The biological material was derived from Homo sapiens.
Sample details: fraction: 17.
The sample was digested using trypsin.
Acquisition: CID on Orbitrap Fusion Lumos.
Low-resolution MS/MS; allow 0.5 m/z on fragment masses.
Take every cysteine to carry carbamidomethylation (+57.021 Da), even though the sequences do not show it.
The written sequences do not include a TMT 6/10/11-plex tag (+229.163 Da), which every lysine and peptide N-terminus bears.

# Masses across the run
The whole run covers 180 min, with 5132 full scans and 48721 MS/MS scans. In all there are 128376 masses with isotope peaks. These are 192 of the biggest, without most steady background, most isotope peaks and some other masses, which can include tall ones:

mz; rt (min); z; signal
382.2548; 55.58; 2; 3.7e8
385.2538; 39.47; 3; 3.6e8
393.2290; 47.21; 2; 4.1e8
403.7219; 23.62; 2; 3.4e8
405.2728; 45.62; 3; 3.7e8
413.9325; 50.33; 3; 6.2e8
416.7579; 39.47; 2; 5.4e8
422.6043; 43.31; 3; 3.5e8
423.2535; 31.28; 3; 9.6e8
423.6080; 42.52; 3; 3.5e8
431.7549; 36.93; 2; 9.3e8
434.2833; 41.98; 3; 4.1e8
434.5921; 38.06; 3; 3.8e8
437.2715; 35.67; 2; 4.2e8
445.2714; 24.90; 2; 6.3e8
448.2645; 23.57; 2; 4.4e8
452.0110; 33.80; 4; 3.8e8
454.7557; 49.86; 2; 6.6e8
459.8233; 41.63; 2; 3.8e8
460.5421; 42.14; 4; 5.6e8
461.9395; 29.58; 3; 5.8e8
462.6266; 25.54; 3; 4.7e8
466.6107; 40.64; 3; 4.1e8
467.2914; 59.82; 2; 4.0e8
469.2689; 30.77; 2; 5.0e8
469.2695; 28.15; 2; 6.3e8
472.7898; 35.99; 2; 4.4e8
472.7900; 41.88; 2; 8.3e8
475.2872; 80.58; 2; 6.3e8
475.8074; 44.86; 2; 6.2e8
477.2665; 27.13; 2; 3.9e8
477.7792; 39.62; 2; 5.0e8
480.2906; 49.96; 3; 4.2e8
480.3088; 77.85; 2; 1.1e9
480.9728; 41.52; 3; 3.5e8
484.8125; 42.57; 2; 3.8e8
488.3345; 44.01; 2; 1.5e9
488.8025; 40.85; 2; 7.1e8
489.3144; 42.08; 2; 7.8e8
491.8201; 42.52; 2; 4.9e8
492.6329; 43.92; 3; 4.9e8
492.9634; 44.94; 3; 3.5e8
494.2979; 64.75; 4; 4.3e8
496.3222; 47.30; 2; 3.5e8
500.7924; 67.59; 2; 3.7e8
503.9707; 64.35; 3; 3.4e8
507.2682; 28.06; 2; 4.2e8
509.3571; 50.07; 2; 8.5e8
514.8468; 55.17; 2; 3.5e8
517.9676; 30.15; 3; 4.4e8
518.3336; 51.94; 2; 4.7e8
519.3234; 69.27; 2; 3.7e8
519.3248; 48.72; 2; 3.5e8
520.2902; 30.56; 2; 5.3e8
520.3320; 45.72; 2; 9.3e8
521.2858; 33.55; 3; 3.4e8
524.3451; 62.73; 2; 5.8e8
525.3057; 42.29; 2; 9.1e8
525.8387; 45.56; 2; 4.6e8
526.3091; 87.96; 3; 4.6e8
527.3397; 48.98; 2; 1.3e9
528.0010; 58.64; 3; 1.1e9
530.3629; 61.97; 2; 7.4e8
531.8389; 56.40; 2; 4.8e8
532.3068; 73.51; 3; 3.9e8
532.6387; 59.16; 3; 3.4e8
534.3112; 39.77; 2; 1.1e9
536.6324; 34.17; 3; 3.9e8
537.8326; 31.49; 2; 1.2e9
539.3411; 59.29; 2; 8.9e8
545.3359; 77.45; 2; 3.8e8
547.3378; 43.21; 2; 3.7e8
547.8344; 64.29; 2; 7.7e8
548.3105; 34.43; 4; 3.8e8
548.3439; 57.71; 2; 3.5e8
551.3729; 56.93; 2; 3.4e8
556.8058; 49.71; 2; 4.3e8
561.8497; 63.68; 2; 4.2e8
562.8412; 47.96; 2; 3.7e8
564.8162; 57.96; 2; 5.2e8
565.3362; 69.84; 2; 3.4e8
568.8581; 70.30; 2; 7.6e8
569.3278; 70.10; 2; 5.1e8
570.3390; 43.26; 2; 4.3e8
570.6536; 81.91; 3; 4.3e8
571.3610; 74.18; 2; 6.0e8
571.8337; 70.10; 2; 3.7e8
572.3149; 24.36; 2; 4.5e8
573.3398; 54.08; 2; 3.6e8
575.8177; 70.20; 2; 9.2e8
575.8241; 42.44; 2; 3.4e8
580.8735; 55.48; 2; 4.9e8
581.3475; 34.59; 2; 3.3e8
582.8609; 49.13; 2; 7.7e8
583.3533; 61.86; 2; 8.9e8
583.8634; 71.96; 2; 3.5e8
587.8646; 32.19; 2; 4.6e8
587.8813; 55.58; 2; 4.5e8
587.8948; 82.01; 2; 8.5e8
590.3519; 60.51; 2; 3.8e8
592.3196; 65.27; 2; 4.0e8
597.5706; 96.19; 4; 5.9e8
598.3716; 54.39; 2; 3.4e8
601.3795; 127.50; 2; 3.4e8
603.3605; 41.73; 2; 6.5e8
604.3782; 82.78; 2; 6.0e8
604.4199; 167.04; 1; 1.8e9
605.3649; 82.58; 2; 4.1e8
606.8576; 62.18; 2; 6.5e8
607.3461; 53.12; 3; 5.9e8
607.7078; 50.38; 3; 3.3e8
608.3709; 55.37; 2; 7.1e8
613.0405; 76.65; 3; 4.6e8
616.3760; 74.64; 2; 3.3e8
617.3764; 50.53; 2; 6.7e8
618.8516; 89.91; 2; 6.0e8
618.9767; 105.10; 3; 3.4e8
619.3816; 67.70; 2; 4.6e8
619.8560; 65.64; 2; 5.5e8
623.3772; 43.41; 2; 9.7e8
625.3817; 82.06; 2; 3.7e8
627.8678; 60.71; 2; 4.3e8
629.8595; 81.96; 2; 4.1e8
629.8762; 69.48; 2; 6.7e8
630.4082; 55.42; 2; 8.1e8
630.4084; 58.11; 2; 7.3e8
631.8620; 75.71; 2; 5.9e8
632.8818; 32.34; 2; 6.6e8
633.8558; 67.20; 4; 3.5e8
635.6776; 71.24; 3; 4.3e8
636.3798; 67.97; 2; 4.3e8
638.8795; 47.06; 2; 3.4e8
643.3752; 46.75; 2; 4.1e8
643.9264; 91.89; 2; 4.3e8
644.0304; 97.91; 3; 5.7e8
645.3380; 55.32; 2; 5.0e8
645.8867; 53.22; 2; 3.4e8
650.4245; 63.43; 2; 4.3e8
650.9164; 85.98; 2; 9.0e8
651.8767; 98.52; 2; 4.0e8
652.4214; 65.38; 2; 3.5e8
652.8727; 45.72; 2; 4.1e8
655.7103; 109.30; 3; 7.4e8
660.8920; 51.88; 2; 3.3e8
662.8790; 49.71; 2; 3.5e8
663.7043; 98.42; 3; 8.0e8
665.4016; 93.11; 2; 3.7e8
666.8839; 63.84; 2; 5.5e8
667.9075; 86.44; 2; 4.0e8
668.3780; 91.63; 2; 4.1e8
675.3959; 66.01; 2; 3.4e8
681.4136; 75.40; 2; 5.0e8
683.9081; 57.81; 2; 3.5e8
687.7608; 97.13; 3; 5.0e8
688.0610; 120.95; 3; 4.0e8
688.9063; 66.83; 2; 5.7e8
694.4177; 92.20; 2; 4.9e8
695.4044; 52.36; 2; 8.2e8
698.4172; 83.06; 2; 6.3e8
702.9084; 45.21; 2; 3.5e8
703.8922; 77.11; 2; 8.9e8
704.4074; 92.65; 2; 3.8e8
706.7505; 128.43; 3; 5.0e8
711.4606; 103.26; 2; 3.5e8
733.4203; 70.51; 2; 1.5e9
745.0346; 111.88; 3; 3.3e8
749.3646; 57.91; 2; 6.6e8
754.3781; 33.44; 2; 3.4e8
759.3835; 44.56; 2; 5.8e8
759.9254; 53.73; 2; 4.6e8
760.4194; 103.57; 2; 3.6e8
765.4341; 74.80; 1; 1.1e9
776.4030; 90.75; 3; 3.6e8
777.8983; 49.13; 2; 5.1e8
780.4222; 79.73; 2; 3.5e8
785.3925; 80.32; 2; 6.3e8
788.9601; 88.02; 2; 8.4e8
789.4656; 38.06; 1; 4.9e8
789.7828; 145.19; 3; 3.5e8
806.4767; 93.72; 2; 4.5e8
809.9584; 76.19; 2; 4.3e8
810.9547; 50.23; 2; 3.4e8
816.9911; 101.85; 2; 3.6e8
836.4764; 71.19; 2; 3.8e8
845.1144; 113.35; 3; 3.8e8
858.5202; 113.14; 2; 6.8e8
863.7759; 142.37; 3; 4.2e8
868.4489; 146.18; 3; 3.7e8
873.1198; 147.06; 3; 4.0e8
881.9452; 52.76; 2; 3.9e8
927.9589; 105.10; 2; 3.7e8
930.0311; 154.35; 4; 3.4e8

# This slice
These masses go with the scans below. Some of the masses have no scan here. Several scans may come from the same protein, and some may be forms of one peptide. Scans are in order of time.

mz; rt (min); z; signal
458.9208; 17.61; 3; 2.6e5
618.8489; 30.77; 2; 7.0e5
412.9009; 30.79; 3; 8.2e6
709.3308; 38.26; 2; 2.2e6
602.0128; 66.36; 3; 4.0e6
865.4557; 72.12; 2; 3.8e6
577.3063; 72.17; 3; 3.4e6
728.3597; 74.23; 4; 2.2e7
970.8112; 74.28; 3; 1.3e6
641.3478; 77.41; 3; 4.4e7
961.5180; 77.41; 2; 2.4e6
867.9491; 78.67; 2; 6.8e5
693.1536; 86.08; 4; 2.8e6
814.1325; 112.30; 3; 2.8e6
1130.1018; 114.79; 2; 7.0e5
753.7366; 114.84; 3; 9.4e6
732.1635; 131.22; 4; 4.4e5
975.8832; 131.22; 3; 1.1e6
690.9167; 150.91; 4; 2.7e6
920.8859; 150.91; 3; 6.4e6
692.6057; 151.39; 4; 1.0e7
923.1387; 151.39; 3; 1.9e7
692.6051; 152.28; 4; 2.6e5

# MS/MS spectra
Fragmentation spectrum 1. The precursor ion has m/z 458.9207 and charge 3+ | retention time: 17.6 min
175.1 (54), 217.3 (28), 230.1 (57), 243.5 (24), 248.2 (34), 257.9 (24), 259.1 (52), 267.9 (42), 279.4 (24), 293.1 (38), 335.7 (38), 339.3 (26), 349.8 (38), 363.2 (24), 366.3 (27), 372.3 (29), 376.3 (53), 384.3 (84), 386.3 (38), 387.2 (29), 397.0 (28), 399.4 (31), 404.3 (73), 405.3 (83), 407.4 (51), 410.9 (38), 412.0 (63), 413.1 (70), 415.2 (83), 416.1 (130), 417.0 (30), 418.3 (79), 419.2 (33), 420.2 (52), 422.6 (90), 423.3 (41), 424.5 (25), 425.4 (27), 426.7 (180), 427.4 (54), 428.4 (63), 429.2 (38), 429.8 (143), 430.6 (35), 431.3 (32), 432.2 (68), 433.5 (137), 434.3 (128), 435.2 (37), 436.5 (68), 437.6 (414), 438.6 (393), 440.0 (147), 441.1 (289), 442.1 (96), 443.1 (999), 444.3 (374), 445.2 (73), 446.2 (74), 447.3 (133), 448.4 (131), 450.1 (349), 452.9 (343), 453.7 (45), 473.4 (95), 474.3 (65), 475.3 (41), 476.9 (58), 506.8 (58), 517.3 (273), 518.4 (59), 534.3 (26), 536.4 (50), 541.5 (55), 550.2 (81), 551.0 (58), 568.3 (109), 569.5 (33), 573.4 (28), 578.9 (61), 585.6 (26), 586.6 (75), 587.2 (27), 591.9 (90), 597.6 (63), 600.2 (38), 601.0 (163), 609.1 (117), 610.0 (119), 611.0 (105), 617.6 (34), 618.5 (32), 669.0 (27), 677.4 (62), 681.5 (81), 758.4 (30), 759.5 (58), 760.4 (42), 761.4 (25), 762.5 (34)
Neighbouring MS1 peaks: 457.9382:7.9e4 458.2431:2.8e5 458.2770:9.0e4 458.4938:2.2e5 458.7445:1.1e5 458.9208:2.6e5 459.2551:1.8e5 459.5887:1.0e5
Likeliest peptide: RQALCPGSTR (99%)
Source protein: Rho guanine nucleotide exchange factor 2 (ARHGEF2, Q92974)
Peak assignments: 175.1 = y1; 363.2 = y3; 420.2 = y4; 517.3 = y5; 386.3 = b1; 429.8 = b5^2+; 550.2 = b8^2+; 601.0 = b9^2+; 568.3 = b3-NH3; 681.5 = b4-NH3; 591.9 = b9-H2O^2+; 452.9 = precursor-H2O^3+; 518.4 = y5 M+1; 569.5 = b3-NH3 M+1

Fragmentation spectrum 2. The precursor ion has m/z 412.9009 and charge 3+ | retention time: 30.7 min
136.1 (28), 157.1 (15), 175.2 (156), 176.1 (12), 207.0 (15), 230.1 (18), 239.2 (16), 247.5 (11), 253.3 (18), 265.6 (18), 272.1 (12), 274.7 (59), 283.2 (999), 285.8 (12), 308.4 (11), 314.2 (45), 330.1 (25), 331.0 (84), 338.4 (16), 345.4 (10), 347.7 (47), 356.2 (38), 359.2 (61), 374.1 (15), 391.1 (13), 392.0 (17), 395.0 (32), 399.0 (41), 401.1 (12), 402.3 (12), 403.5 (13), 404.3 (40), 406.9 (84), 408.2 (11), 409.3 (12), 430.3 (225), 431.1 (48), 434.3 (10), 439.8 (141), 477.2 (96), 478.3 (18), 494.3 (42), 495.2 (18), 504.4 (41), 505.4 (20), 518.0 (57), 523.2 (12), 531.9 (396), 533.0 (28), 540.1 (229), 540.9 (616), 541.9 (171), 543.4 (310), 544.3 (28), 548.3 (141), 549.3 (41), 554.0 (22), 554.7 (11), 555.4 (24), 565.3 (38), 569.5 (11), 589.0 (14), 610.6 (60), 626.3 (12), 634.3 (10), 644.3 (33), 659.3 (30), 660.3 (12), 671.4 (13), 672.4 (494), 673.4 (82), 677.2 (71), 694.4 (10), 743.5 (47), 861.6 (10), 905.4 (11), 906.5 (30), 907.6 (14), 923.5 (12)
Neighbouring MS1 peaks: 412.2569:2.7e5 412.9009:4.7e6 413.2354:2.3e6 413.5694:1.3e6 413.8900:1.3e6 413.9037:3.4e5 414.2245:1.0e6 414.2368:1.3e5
Likeliest peptide: EALEAYRR (99%)
Source protein: DNA polymerase epsilon subunit 3 (POLE3, Q9NRF9)
Peak assignments: 175.2 = y1; 494.3 = y3; 565.3 = y4; 283.2 = y4^2+; 347.7 = y5^2+; 404.3 = y6^2+; 439.8 = y7^2+; 359.2 = b1; 430.3 = b2; 543.4 = b3; 672.4 = b4; 743.5 = b5; 906.5 = b6; 531.9 = b7^2+; 314.2 = y2-NH3; 477.2 = y3-NH3; 548.3 = y4-NH3; 406.9 = precursor-H2O^3+; 136.1 = imm. Y; 431.1 = b2 M+1; 478.3 = y3-NH3 M+1; 495.2 = y3 M+1; 544.3 = b3 M+1; 549.3 = y4-NH3 M+1; 673.4 = b4 M+1; 907.6 = b6 M+1

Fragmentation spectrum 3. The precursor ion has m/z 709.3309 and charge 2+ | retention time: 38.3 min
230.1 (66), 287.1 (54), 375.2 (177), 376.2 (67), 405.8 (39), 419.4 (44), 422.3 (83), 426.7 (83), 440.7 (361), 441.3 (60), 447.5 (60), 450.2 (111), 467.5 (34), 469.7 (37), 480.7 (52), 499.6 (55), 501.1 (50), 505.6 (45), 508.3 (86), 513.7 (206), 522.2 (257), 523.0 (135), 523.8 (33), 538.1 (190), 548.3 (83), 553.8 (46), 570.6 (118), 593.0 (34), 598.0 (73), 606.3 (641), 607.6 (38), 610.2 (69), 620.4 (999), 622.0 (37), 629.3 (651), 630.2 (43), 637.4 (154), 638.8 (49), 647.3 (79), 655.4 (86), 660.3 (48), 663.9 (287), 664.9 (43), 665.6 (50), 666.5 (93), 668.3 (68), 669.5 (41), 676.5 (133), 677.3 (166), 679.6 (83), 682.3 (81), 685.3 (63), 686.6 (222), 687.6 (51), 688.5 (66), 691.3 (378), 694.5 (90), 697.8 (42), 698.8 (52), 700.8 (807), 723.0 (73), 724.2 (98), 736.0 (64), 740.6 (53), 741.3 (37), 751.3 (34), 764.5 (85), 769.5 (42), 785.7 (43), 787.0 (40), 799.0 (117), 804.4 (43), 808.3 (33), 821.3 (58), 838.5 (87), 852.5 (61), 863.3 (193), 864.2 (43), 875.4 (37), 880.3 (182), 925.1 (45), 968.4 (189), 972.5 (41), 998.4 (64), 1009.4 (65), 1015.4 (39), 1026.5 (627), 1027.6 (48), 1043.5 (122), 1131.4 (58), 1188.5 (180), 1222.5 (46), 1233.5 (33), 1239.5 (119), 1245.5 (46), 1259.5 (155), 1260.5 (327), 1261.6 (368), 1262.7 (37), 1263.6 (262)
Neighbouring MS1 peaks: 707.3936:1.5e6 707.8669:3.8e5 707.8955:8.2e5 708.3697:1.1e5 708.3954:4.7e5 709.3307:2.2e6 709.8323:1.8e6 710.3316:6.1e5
Likeliest peptide: GYCNRYPVC (99%)
Source protein: Laminin subunit beta-3 (LAMB3, Q13751)
Peak assignments: 375.2 = y3; 538.1 = y4; 808.3 = y6; 968.4 = y7; 1131.4 = y8; 287.1 = b1; 450.2 = b2; 610.2 = b3; 724.2 = b4; 880.3 = b5; 440.7 = b5^2+; 1043.5 = b6; 522.2 = b6^2+; 1239.5 = b8; 620.4 = b8^2+; 677.3 = y5-NH3; 863.3 = b5-NH3; 1026.5 = b6-NH3; 1222.5 = b8-NH3; 422.3 = a2; 700.8 = precursor-H2O^2+; 864.2 = b5-NH3 M+1; 1027.6 = b6-NH3 M+1

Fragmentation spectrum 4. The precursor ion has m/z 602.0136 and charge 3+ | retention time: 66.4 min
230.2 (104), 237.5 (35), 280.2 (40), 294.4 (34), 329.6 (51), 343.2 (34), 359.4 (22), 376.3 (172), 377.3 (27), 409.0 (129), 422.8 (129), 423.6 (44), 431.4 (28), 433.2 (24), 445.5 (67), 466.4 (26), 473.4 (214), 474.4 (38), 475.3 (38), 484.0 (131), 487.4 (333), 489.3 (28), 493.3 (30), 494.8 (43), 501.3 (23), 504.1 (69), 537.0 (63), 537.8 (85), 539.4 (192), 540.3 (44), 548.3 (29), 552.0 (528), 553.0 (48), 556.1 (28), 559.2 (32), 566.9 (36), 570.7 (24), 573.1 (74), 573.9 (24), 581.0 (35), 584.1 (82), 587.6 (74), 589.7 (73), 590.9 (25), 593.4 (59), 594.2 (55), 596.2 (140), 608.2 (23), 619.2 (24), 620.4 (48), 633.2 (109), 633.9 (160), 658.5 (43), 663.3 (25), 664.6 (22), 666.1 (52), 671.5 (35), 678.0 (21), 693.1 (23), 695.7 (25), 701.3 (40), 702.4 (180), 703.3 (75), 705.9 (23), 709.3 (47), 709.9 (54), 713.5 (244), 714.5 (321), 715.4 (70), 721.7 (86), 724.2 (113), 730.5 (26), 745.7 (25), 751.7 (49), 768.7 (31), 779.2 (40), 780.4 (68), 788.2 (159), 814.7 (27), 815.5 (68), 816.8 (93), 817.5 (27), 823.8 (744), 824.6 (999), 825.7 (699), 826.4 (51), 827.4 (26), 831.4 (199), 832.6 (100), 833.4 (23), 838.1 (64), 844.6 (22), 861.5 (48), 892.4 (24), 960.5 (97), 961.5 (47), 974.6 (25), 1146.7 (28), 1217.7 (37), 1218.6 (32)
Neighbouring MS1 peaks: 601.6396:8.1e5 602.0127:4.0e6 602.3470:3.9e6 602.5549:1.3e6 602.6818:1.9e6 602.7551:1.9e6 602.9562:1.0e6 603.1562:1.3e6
Likeliest peptide: not identified

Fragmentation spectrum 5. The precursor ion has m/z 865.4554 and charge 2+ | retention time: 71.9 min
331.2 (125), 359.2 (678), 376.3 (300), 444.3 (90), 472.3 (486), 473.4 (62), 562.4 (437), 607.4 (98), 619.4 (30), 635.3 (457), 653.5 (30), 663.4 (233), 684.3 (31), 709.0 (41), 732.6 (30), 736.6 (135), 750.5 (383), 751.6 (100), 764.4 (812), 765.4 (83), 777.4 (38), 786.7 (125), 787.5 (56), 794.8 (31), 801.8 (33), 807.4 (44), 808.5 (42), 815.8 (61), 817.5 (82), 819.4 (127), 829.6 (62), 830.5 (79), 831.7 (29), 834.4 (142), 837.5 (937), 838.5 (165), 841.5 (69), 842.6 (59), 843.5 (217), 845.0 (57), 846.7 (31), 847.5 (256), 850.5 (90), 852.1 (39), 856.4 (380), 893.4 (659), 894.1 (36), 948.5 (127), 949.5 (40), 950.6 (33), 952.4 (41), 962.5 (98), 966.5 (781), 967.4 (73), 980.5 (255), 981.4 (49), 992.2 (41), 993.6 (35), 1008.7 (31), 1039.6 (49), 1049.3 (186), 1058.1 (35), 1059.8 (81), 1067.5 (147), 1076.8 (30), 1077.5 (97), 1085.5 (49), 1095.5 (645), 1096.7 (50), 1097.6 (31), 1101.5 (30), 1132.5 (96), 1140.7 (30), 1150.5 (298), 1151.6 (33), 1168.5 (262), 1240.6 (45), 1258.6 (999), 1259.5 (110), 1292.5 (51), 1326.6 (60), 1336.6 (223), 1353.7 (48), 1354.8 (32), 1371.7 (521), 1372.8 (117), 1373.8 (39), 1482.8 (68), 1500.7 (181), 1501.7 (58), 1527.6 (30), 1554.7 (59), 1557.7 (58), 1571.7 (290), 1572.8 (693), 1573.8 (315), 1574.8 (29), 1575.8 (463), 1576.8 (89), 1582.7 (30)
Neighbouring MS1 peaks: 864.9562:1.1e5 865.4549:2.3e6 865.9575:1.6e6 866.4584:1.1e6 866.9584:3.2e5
Likeliest peptide: EIYEESSTWK (99%)
Source protein: Molybdopterin synthase catalytic subunit (MOCS2, O96007)
Peak assignments: 376.3 = y1; 562.4 = y2; 663.4 = y3; 750.5 = y4; 837.5 = y5; 966.5 = y6; 1095.5 = y7; 1258.6 = y8; 1371.7 = y9; 359.2 = b1; 472.3 = b2; 635.3 = b3; 764.4 = b4; 893.4 = b5; 980.5 = b6; 1067.5 = b7; 1168.5 = b8; 819.4 = y5-H2O; 948.5 = y6-H2O; 1077.5 = y7-H2O; 1240.6 = y8-H2O; 1353.7 = y9-H2O; 962.5 = b6-H2O; 1150.5 = b8-H2O; 1336.6 = b9-H2O; 331.2 = a1; 444.3 = a2; 607.4 = a3; 1326.6 = a9; 856.4 = precursor-H2O^2+; 473.4 = b2 M+1; 751.6 = y4 M+1; 765.4 = b4 M+1; 838.5 = y5 M+1; 967.4 = y6 M+1; 981.4 = b6 M+1; 1096.7 = y7 M+1; 1151.6 = b8-H2O M+1; 1259.5 = y8 M+1; 1354.8 = y9-H2O M+1; 1372.8 = y9 M+1

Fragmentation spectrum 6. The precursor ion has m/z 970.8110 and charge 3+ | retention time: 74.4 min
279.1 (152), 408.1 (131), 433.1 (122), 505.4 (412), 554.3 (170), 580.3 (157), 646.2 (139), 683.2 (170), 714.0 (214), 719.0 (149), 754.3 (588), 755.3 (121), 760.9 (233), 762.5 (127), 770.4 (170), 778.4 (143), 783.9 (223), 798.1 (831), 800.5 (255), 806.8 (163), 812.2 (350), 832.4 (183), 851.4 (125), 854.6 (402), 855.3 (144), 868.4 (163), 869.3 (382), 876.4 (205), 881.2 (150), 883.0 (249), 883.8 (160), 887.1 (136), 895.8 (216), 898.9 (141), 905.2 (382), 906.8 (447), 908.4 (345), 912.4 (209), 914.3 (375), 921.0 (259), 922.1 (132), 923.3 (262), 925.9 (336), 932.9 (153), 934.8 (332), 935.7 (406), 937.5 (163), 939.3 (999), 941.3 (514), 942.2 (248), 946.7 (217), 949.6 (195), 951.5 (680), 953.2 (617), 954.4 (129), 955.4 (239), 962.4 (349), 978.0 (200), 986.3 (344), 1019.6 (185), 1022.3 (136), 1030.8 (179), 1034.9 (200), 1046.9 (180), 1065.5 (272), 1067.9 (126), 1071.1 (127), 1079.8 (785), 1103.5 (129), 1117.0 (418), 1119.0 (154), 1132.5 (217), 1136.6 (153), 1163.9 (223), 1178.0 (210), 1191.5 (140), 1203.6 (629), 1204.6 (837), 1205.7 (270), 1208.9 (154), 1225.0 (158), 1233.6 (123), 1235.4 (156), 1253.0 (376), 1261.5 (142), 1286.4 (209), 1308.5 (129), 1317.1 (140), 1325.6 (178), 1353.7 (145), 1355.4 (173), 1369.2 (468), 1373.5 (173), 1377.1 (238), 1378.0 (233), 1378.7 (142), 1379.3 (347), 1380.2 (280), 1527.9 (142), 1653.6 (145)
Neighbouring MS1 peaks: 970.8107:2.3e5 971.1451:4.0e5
Likeliest peptide: CDLCKPGFTGLTYANPQGCHR (99%)
Source protein: Laminin subunit beta-3 (LAMB3, Q13751)
Peak assignments: 754.3 = y6; 868.4 = y7; 939.3 = y8; 1373.5 = y12; 1261.5 = y20^2+; 505.4 = b2; 778.4 = b4; 719.0 = b8^2+; 798.1 = b10^2+; 854.6 = b11^2+; 905.2 = b12^2+; 1022.3 = b14^2+; 1191.5 = b17^2+; 1369.2 = b20^2+; 851.4 = y7-NH3; 1203.6 = y10 or y19^2+; 755.3 = y6 M+1

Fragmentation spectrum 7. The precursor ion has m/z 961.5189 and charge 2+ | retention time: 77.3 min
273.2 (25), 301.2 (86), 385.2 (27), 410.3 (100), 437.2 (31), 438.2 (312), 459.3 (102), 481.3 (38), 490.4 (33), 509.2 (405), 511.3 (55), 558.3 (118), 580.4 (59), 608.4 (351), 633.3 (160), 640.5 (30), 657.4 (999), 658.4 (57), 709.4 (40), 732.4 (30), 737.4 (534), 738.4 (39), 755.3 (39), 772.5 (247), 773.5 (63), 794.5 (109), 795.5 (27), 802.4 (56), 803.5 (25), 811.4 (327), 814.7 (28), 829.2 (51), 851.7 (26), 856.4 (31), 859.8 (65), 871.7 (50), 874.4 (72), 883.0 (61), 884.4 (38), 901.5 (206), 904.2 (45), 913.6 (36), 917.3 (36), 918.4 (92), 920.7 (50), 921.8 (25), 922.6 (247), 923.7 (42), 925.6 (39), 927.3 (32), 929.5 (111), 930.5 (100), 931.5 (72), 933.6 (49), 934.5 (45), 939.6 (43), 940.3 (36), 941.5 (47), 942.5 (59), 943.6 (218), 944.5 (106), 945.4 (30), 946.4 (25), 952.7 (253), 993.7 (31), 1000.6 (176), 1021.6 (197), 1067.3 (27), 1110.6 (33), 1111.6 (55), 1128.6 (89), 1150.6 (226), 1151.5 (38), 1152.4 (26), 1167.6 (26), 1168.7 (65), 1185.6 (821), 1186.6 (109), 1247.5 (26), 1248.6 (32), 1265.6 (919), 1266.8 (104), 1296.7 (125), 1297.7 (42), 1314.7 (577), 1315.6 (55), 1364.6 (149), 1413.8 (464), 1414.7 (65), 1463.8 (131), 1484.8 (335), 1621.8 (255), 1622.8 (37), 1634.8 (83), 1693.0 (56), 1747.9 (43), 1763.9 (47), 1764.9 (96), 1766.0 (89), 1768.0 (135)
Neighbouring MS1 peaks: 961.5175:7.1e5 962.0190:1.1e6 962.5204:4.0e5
Likeliest peptide: AHAVEGQVEDVVGNLR (99%)
Source protein: Laminin subunit beta-3 (LAMB3, Q13751)
Peak assignments: 459.3 = y4; 558.3 = y5; 657.4 = y6; 772.5 = y7; 901.5 = y8; 1000.6 = y9; 1128.6 = y10; 1185.6 = y11; 1314.7 = y12; 1413.8 = y13; 1484.8 = y14; 1621.8 = y15; 811.4 = y15^2+; 301.2 = b1; 438.2 = b2; 509.2 = b3; 608.4 = b4; 737.4 = b5; 794.5 = b6; 922.6 = b7; 1021.6 = b8; 1150.6 = b9; 1265.6 = b10; 633.3 = b10^2+; 1364.6 = b11; 1463.8 = b12; 1634.8 = b14; 1747.9 = b15; 385.2 = y3-NH3; 755.3 = y7-NH3; 884.4 = y8-NH3; 1110.6 = y10-H2O; 1111.6 = y10-NH3; 1167.6 = y11-H2O; 1168.7 = y11-NH3; 1296.7 = y12-H2O; 1248.6 = b10-NH3; 273.2 = a1; 410.3 = a2; 481.3 = a3; 580.4 = a4; 709.4 = a5; 993.7 = a8; 952.7 = precursor-H2O^2+; 658.4 = y6 M+1; 738.4 = b5 M+1; 773.5 = y7 M+1; 795.5 = b6 M+1; 923.7 = b7 M+1; 1151.5 = b9 M+1; 1186.6 = y11 M+1; 1266.8 = b10 M+1; 1315.6 = y12 M+1; 1414.7 = y13 M+1; 1622.8 = y15 M+1

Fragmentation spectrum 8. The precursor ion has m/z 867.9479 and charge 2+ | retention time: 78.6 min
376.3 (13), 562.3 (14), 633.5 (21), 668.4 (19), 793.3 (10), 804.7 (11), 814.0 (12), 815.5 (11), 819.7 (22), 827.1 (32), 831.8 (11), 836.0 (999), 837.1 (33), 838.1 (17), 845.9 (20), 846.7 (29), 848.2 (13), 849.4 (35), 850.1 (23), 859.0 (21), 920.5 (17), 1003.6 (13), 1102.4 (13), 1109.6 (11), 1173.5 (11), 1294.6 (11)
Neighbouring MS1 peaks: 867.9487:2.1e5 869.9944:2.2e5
Likeliest peptide: FYQM[Oxidation]TGEAWK (90%)
Source protein: UBX domain-containing protein 8 (UBXN8, O00124)
Peak assignments: 376.3 = y1; 633.5 = y3; 819.7 = y5; 859.0 = precursor-H2O^2+

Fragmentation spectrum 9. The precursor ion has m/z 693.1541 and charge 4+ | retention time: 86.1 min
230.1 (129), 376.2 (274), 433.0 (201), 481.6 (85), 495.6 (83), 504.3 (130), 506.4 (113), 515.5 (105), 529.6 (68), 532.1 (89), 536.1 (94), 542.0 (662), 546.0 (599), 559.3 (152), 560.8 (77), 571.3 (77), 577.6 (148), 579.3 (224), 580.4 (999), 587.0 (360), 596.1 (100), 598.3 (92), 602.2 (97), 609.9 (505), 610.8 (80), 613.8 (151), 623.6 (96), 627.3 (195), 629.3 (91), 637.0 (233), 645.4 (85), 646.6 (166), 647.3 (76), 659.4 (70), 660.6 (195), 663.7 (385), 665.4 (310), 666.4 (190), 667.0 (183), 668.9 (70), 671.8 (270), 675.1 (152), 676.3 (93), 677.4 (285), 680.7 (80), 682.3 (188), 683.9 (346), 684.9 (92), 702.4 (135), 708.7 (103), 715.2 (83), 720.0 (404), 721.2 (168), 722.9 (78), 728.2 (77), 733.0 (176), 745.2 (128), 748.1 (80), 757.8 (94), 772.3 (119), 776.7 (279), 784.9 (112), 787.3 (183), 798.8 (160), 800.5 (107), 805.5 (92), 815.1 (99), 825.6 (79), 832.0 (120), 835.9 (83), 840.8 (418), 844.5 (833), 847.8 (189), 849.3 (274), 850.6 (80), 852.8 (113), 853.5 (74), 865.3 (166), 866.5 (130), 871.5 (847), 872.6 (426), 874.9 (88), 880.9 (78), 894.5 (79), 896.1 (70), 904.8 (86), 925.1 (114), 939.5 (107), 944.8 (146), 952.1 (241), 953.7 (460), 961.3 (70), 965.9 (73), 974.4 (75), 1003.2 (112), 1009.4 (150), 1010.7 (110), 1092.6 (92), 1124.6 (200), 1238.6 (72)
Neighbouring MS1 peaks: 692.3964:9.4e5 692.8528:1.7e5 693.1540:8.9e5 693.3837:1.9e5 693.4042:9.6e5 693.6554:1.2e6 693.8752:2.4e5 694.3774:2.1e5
Likeliest peptide: KYNPEQLLQDEGYKK (99%)
Source protein: Chromodomain-helicase-DNA-binding protein 9 (CHD9, Q3L8U1)
Peak assignments: 376.2 = y1; 542.0 = y5^2+; 663.7 = y7^2+; 720.0 = y8^2+; 776.7 = y9^2+; 840.8 = y10^2+; 560.8 = y10^3+; 1010.7 = y13^2+; 433.0 = b3^2+; 961.3 = b4; 546.0 = b5^2+; 609.9 = b6^2+; 722.9 = b8^2+; 844.5 = b10^2+; 896.1 = y11-H2O^2+; 559.3 = a1; 953.7 = y4 or y12^2+

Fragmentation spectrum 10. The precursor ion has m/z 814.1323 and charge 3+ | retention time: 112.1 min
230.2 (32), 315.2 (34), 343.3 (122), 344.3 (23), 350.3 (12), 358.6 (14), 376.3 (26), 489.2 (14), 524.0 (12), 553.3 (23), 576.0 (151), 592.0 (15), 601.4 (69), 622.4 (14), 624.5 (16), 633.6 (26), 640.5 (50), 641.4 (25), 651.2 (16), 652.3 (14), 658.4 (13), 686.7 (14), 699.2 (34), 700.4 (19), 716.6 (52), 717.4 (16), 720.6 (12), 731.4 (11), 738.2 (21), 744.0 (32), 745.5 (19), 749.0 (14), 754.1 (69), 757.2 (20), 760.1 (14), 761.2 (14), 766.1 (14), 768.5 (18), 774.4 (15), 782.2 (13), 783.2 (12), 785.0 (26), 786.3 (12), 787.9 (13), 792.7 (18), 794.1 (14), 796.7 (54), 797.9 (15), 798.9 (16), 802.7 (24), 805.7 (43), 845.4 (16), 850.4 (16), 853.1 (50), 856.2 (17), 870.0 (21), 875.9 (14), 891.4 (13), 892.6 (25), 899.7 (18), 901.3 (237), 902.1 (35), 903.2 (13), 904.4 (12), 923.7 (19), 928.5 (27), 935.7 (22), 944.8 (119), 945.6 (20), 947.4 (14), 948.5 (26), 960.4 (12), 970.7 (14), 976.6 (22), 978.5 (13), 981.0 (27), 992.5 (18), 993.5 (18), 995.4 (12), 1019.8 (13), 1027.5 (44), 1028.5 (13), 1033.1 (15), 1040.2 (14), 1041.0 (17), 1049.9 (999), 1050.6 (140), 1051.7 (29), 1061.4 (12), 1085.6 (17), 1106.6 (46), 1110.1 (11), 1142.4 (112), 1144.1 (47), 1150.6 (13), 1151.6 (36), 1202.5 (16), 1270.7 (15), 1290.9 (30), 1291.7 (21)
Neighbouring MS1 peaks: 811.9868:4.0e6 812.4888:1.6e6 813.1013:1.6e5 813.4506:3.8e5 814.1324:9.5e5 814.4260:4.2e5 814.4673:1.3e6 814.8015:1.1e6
Likeliest peptide: LPLSPPLVEDSAFEPSRK (99%)
Source protein: Molybdopterin synthase catalytic subunit (MOCS2, O96007)
Peak assignments: 376.3 = y1; 716.6 = y4; 576.0 = y8^2+; 633.6 = y9^2+; 901.3 = y14^2+; 944.8 = y15^2+; 1049.9 = y17^2+; 343.3 = b1; 640.5 = b4; 1290.9 = b10; 641.4 = b4 M+1; 717.4 = y4 M+1; 1291.7 = b10 M+1

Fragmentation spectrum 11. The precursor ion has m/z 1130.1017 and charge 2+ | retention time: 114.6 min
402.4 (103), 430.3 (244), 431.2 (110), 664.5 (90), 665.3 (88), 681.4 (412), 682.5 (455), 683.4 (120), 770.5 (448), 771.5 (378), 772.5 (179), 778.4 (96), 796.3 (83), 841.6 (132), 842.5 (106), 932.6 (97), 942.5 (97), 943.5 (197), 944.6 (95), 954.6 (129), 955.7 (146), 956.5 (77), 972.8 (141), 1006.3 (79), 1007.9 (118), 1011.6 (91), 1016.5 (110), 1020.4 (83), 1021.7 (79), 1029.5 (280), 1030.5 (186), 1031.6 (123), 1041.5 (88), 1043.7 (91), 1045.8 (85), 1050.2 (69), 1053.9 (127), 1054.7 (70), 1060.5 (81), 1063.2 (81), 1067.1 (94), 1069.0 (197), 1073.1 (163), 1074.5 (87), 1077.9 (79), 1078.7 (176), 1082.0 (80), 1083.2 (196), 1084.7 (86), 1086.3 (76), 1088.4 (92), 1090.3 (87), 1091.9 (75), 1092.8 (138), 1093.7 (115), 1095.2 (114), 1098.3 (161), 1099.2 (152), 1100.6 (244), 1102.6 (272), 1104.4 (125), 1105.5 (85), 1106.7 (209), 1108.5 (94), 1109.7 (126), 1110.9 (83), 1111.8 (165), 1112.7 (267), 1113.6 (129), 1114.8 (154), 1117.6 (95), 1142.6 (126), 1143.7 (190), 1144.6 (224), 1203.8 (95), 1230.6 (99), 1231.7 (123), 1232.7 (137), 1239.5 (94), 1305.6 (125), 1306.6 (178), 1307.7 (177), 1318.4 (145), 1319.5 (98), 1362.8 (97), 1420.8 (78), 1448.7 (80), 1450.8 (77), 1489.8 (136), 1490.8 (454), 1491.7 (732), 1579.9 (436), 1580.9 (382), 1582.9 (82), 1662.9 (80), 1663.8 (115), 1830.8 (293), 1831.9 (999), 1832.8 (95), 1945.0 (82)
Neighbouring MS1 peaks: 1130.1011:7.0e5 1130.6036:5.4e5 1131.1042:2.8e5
Likeliest peptide: SLPAGDALYLSFNPPQPSR (90%)
Source protein: Rho guanine nucleotide exchange factor 2 (ARHGEF2, Q92974)
Peak assignments: 681.4 = y6; 942.5 = y8; 1029.5 = y9; 1142.6 = y10; 1305.6 = y11; 1489.8 = y13; 430.3 = b2; 770.5 = b6; 841.6 = b7; 954.6 = b8; 1117.6 = b9; 1230.6 = b10; 664.5 = y6-NH3; 778.4 = y7-NH3; 402.4 = a2; 1030.5 = y9 M+1

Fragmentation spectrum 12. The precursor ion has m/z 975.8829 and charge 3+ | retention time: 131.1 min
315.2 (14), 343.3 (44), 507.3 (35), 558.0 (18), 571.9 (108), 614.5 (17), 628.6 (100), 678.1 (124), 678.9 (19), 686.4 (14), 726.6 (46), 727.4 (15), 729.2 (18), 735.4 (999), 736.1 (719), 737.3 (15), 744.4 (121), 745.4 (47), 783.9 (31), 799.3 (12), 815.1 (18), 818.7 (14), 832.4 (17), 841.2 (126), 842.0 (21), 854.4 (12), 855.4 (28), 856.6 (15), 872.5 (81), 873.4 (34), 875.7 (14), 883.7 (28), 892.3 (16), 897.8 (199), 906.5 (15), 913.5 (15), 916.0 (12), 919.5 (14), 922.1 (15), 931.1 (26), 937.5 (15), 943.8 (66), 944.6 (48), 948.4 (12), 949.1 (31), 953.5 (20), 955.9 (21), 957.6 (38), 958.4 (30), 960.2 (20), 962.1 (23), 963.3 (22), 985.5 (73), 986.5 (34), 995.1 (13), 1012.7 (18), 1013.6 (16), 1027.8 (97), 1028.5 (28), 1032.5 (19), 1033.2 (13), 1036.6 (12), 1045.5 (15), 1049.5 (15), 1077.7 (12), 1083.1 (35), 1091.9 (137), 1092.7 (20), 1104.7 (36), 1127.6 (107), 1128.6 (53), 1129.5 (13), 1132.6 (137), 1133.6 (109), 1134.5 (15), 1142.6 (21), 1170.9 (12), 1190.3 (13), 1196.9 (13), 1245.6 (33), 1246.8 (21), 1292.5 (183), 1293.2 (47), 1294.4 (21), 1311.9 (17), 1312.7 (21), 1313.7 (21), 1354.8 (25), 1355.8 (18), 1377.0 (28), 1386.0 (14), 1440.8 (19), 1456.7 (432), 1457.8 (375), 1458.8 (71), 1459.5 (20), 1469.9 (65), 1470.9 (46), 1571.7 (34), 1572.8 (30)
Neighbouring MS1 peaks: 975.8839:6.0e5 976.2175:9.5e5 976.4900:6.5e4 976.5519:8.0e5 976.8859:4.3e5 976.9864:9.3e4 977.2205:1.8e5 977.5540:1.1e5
Likeliest peptide: LPSKEELVDPNIFIQPITEER (99%)
Source protein: Chromodomain-helicase-DNA-binding protein 9 (CHD9, Q3L8U1)
Peak assignments: 744.4 = y6; 872.5 = y7; 985.5 = y8; 1132.6 = y9; 1245.6 = y10; 1456.7 = y12; 1571.7 = y13; 1292.5 = y20^2+; 343.3 = b1; 507.3 = b5^2+; 1142.6 = b6; 571.9 = b6^2+; 628.6 = b7^2+; 1354.8 = b8; 678.1 = b8^2+; 1469.9 = b9; 735.4 = b9^2+; 841.2 = b11^2+; 897.8 = b12^2+; 1027.8 = b14^2+; 1091.9 = b15^2+; 855.4 = y7-NH3; 883.7 = y15-H2O^2+; 962.1 = b13-H2O^2+; 745.4 = y6 M+1; 856.6 = y7-NH3 M+1; 873.4 = y7 M+1; 986.5 = y8 M+1; 1133.6 = y9 M+1; 1246.8 = y10 M+1; 1355.8 = b8 M+1; 1457.8 = y12 M+1; 1470.9 = b9 M+1; 1572.8 = y13 M+1

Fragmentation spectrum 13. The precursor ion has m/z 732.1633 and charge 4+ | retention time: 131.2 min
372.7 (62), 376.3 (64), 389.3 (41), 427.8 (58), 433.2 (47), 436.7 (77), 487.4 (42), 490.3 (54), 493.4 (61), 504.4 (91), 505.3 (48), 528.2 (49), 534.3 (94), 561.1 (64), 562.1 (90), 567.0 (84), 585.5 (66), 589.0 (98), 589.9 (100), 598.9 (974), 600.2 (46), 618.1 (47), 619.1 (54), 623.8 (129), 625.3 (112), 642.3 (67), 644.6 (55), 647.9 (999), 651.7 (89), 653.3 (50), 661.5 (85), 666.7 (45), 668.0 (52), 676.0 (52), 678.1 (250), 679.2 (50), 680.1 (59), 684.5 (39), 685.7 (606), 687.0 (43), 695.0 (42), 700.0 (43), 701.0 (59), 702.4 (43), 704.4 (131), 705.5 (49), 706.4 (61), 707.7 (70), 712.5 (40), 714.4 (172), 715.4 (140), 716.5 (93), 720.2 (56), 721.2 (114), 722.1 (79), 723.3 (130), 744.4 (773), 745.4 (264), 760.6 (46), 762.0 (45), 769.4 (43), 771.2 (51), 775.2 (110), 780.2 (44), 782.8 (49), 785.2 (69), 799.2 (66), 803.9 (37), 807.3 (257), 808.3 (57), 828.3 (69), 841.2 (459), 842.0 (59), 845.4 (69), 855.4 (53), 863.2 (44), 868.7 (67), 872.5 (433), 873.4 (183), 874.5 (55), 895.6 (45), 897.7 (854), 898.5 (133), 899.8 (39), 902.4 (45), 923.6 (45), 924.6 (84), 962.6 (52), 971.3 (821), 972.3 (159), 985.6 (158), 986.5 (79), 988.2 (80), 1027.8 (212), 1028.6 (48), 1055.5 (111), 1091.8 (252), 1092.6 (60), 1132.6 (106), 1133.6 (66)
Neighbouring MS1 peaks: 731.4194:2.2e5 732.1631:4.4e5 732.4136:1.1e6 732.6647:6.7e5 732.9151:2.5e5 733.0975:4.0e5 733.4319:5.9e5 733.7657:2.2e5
Same neutral mass as scan 12, in a different charge state and at about the same time. The peaks in common include that scan's b11^2+, b12^2+, b14^2+, b15^2+, y6, y7, y8 and y9.
Likeliest peptide: LPSKEELVDPNIFIQPITEER (90%)
Source protein: Chromodomain-helicase-DNA-binding protein 9 (CHD9, Q3L8U1)
Peak assignments: 433.2 = y3; 534.3 = y4; 744.4 = y6; 872.5 = y7; 985.6 = y8; 1132.6 = y9; 567.0 = y9^2+; 623.8 = y10^2+; 678.1 = b8^2+; 841.2 = b11^2+; 897.7 = b12^2+; 971.3 = b13^2+; 1027.8 = b14^2+; 1091.8 = b15^2+; 775.2 = b10-H2O^2+; 745.4 = y6 M+1; 873.4 = y7 M+1; 986.5 = y8 M+1; 1133.6 = y9 M+1

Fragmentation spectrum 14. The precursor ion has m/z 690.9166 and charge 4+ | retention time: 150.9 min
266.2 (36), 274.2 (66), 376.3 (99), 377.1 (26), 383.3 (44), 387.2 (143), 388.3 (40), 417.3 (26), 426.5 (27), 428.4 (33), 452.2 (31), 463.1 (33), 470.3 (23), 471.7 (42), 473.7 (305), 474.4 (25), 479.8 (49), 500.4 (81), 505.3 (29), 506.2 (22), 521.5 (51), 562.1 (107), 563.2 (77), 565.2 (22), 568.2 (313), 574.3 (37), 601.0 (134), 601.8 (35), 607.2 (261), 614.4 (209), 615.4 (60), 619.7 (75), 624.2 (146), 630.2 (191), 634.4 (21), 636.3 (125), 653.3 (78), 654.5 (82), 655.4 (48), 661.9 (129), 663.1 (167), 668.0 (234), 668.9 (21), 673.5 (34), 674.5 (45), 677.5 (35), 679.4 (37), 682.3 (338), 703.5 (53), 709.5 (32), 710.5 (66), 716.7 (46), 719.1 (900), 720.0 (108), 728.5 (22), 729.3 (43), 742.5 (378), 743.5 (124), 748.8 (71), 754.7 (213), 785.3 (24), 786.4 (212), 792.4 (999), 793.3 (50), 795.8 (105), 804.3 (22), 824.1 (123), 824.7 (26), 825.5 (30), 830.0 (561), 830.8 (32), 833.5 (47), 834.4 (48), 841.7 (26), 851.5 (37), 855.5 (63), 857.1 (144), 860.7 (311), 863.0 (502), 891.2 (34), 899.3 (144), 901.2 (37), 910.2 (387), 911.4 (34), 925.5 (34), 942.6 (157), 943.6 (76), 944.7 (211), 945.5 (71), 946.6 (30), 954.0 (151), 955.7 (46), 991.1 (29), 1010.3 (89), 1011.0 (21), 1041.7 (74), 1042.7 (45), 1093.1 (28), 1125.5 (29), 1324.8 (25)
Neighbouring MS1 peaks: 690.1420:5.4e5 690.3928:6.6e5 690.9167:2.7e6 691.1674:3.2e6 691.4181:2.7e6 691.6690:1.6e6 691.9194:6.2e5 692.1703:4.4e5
Likeliest peptide: YIFPTLDKPSVVSLQNLIVR (99%)
Source protein: Rho guanine nucleotide exchange factor 2 (ARHGEF2, Q92974)
Peak assignments: 274.2 = y2; 387.2 = y3; 500.4 = y4; 742.5 = y6; 855.5 = y7; 942.6 = y8; 1041.7 = y9; 1324.8 = y12; 663.1 = y12^2+; 841.7 = y13^2+; 899.3 = y14^2+; 955.7 = y15^2+; 653.3 = b3; 851.5 = b5; 719.1 = b8^2+; 860.7 = b11^2+; 910.2 = b12^2+; 954.0 = b13^2+; 1010.3 = b14^2+; 944.7 = b13-H2O^2+; 614.4 = y5 or y11^2+; 388.3 = y3 M+1; 743.5 = y6 M+1; 943.6 = y8 M+1; 1042.7 = y9 M+1

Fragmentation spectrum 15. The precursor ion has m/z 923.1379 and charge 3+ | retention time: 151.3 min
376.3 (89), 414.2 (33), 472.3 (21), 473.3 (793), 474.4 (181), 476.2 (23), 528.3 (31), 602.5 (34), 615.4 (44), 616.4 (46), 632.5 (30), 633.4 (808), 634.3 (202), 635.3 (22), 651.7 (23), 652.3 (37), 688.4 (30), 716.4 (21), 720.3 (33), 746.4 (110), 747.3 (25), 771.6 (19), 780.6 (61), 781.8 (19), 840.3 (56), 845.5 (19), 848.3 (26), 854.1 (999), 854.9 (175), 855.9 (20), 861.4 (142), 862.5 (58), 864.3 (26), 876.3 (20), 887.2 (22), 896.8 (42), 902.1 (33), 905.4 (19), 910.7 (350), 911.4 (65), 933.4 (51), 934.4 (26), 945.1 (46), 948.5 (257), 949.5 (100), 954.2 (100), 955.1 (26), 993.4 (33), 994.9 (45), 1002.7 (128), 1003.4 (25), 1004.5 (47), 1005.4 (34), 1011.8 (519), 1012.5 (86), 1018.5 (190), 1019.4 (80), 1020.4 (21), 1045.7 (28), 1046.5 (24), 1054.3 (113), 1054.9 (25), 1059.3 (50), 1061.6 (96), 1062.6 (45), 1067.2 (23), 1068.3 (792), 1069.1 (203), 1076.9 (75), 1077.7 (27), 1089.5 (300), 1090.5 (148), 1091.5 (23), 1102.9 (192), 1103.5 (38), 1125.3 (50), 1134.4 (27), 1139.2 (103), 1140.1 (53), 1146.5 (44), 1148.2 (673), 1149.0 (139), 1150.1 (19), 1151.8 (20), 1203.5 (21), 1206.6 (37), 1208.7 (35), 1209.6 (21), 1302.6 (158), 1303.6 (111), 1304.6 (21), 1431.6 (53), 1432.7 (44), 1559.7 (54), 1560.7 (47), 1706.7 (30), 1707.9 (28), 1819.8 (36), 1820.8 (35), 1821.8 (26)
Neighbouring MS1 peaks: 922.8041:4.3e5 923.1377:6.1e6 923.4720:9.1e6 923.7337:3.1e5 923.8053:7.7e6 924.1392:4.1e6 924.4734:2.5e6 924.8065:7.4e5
Likeliest peptide: ALNCCGLAGGVEQFISDICPK (99%)
Source protein: CD9 antigen (CD9, P21926)
Peak assignments: 376.3 = y1; 473.3 = y2; 633.4 = y3; 746.4 = y4; 861.4 = y5; 948.5 = y6; 1061.6 = y7; 1208.7 = y8; 414.2 = b2; 528.3 = b3; 688.4 = b4; 848.3 = b5; 905.4 = b6; 1018.5 = b7; 1089.5 = b8; 1146.5 = b9; 1203.5 = b10; 1302.6 = b11; 1431.6 = b12; 716.4 = b12^2+; 1559.7 = b13; 854.1 = b14^2+; 910.7 = b15^2+; 954.2 = b16^2+; 1011.8 = b17^2+; 1068.3 = b18^2+; 1148.2 = b19^2+; 615.4 = y3-H2O; 1002.7 = b17-H2O^2+; 1139.2 = b19-H2O^2+; 474.4 = y2 M+1; 634.3 = y3 M+1; 747.3 = y4 M+1; 862.5 = y5 M+1; 949.5 = y6 M+1; 1019.4 = b7 M+1; 1062.6 = y7 M+1; 1090.5 = b8 M+1; 1209.6 = y8 M+1; 1303.6 = b11 M+1; 1432.7 = b12 M+1; 1560.7 = b13 M+1

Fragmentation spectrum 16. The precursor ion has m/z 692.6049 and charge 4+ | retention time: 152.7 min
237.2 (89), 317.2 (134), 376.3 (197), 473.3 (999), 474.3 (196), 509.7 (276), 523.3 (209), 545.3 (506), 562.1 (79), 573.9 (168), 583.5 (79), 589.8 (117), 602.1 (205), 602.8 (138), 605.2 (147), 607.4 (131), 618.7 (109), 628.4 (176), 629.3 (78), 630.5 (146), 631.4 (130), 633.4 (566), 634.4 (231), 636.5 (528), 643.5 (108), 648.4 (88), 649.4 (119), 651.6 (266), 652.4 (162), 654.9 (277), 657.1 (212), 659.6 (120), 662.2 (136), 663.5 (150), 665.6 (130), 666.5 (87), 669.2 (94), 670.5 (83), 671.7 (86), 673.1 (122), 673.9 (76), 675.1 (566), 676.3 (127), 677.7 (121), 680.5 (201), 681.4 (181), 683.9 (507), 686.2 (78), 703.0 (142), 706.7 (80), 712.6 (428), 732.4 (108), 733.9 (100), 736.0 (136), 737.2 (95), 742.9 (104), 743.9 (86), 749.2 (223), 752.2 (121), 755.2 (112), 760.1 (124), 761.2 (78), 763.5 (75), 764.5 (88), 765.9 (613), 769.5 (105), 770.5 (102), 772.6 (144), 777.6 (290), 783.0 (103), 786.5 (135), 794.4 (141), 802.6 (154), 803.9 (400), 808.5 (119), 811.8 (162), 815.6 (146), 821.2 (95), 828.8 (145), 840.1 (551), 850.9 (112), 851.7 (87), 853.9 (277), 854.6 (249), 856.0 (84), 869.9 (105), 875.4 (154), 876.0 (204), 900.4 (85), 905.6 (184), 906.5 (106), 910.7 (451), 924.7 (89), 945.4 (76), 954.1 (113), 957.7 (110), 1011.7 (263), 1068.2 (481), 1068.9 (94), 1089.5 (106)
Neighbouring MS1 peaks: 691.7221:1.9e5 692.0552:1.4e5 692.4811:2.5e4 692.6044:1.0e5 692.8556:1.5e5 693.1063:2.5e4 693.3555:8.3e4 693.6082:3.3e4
Same neutral mass as scan 15, at another charge. Shared peaks include that scan's b14^2+, b15^2+, b16^2+, b17^2+, b18^2+, y1, y2 and y3.
Likeliest peptide: ALNCCGLAGGVEQFISDICPK (99%)
Source protein: CD9 antigen (CD9, P21926)
Peak assignments: 376.3 = y1; 473.3 = y2; 633.4 = y3; 783.0 = y11^2+; 840.1 = y13^2+; 875.4 = y14^2+; 905.6 = b6; 1089.5 = b8; 545.3 = b8^2+; 853.9 = b14^2+; 910.7 = b15^2+; 954.1 = b16^2+; 1011.7 = b17^2+; 1068.2 = b18^2+; 474.3 = y2 M+1; 634.4 = y3 M+1; 906.5 = b6 M+1

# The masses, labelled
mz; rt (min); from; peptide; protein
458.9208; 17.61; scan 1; RQALCPGSTR; ARHGEF2
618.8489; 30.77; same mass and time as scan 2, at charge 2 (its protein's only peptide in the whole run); EALEAYRR; POLE3 (rests on one peptide)
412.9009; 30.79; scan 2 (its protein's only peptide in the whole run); EALEAYRR; POLE3 (rests on one peptide)
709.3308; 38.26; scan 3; GYCNRYPVC; LAMB3
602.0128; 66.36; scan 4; not assigned; -
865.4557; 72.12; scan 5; EIYEESSTWK; MOCS2
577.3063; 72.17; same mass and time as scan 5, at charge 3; EIYEESSTWK; MOCS2
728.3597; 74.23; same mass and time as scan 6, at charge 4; CDLCKPGFTGLTYANPQGCHR; LAMB3
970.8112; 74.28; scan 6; CDLCKPGFTGLTYANPQGCHR; LAMB3
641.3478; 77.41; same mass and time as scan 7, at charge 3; AHAVEGQVEDVVGNLR; LAMB3
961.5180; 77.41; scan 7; AHAVEGQVEDVVGNLR; LAMB3
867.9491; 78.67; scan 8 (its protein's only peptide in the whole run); FYQM[Oxidation]TGEAWK; UBXN8 (rests on one peptide)
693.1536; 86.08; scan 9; KYNPEQLLQDEGYKK; CHD9
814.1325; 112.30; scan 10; LPLSPPLVEDSAFEPSRK; MOCS2
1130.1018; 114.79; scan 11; SLPAGDALYLSFNPPQPSR; ARHGEF2
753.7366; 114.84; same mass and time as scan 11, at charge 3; SLPAGDALYLSFNPPQPSR; ARHGEF2
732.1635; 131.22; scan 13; LPSKEELVDPNIFIQPITEER; CHD9
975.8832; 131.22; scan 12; LPSKEELVDPNIFIQPITEER; CHD9
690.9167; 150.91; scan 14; YIFPTLDKPSVVSLQNLIVR; ARHGEF2
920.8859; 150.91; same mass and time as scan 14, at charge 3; YIFPTLDKPSVVSLQNLIVR; ARHGEF2
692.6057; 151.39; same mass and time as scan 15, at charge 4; ALNCCGLAGGVEQFISDICPK; CD9
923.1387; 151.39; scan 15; ALNCCGLAGGVEQFISDICPK; CD9
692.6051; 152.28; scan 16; ALNCCGLAGGVEQFISDICPK; CD9

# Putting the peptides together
- Scans 1, 11 and 14: 3 peptides of Rho guanine nucleotide exchange factor 2 (ARHGEF2, Q92974). These scans cover residues 302-311, 510-529 and 886-904 of its 986 residues.
- Scans 3, 6 and 7: 3 peptides of Laminin subunit beta-3 (LAMB3, Q13751). These scans cover residues 410-430, 570-578 and 973-988 of its 1172 residues.
- Scans 5 and 10: 2 peptides of Molybdopterin synthase catalytic subunit (MOCS2, O96007). These scans cover residues 17-34 and 168-177 of its 188 residues.
- Scans 9, 12 and 13: 2 peptides of Chromodomain-helicase-DNA-binding protein 9 (CHD9, Q3L8U1). These scans cover residues 1604-1618 and 1900-1920 of its 2897 residues.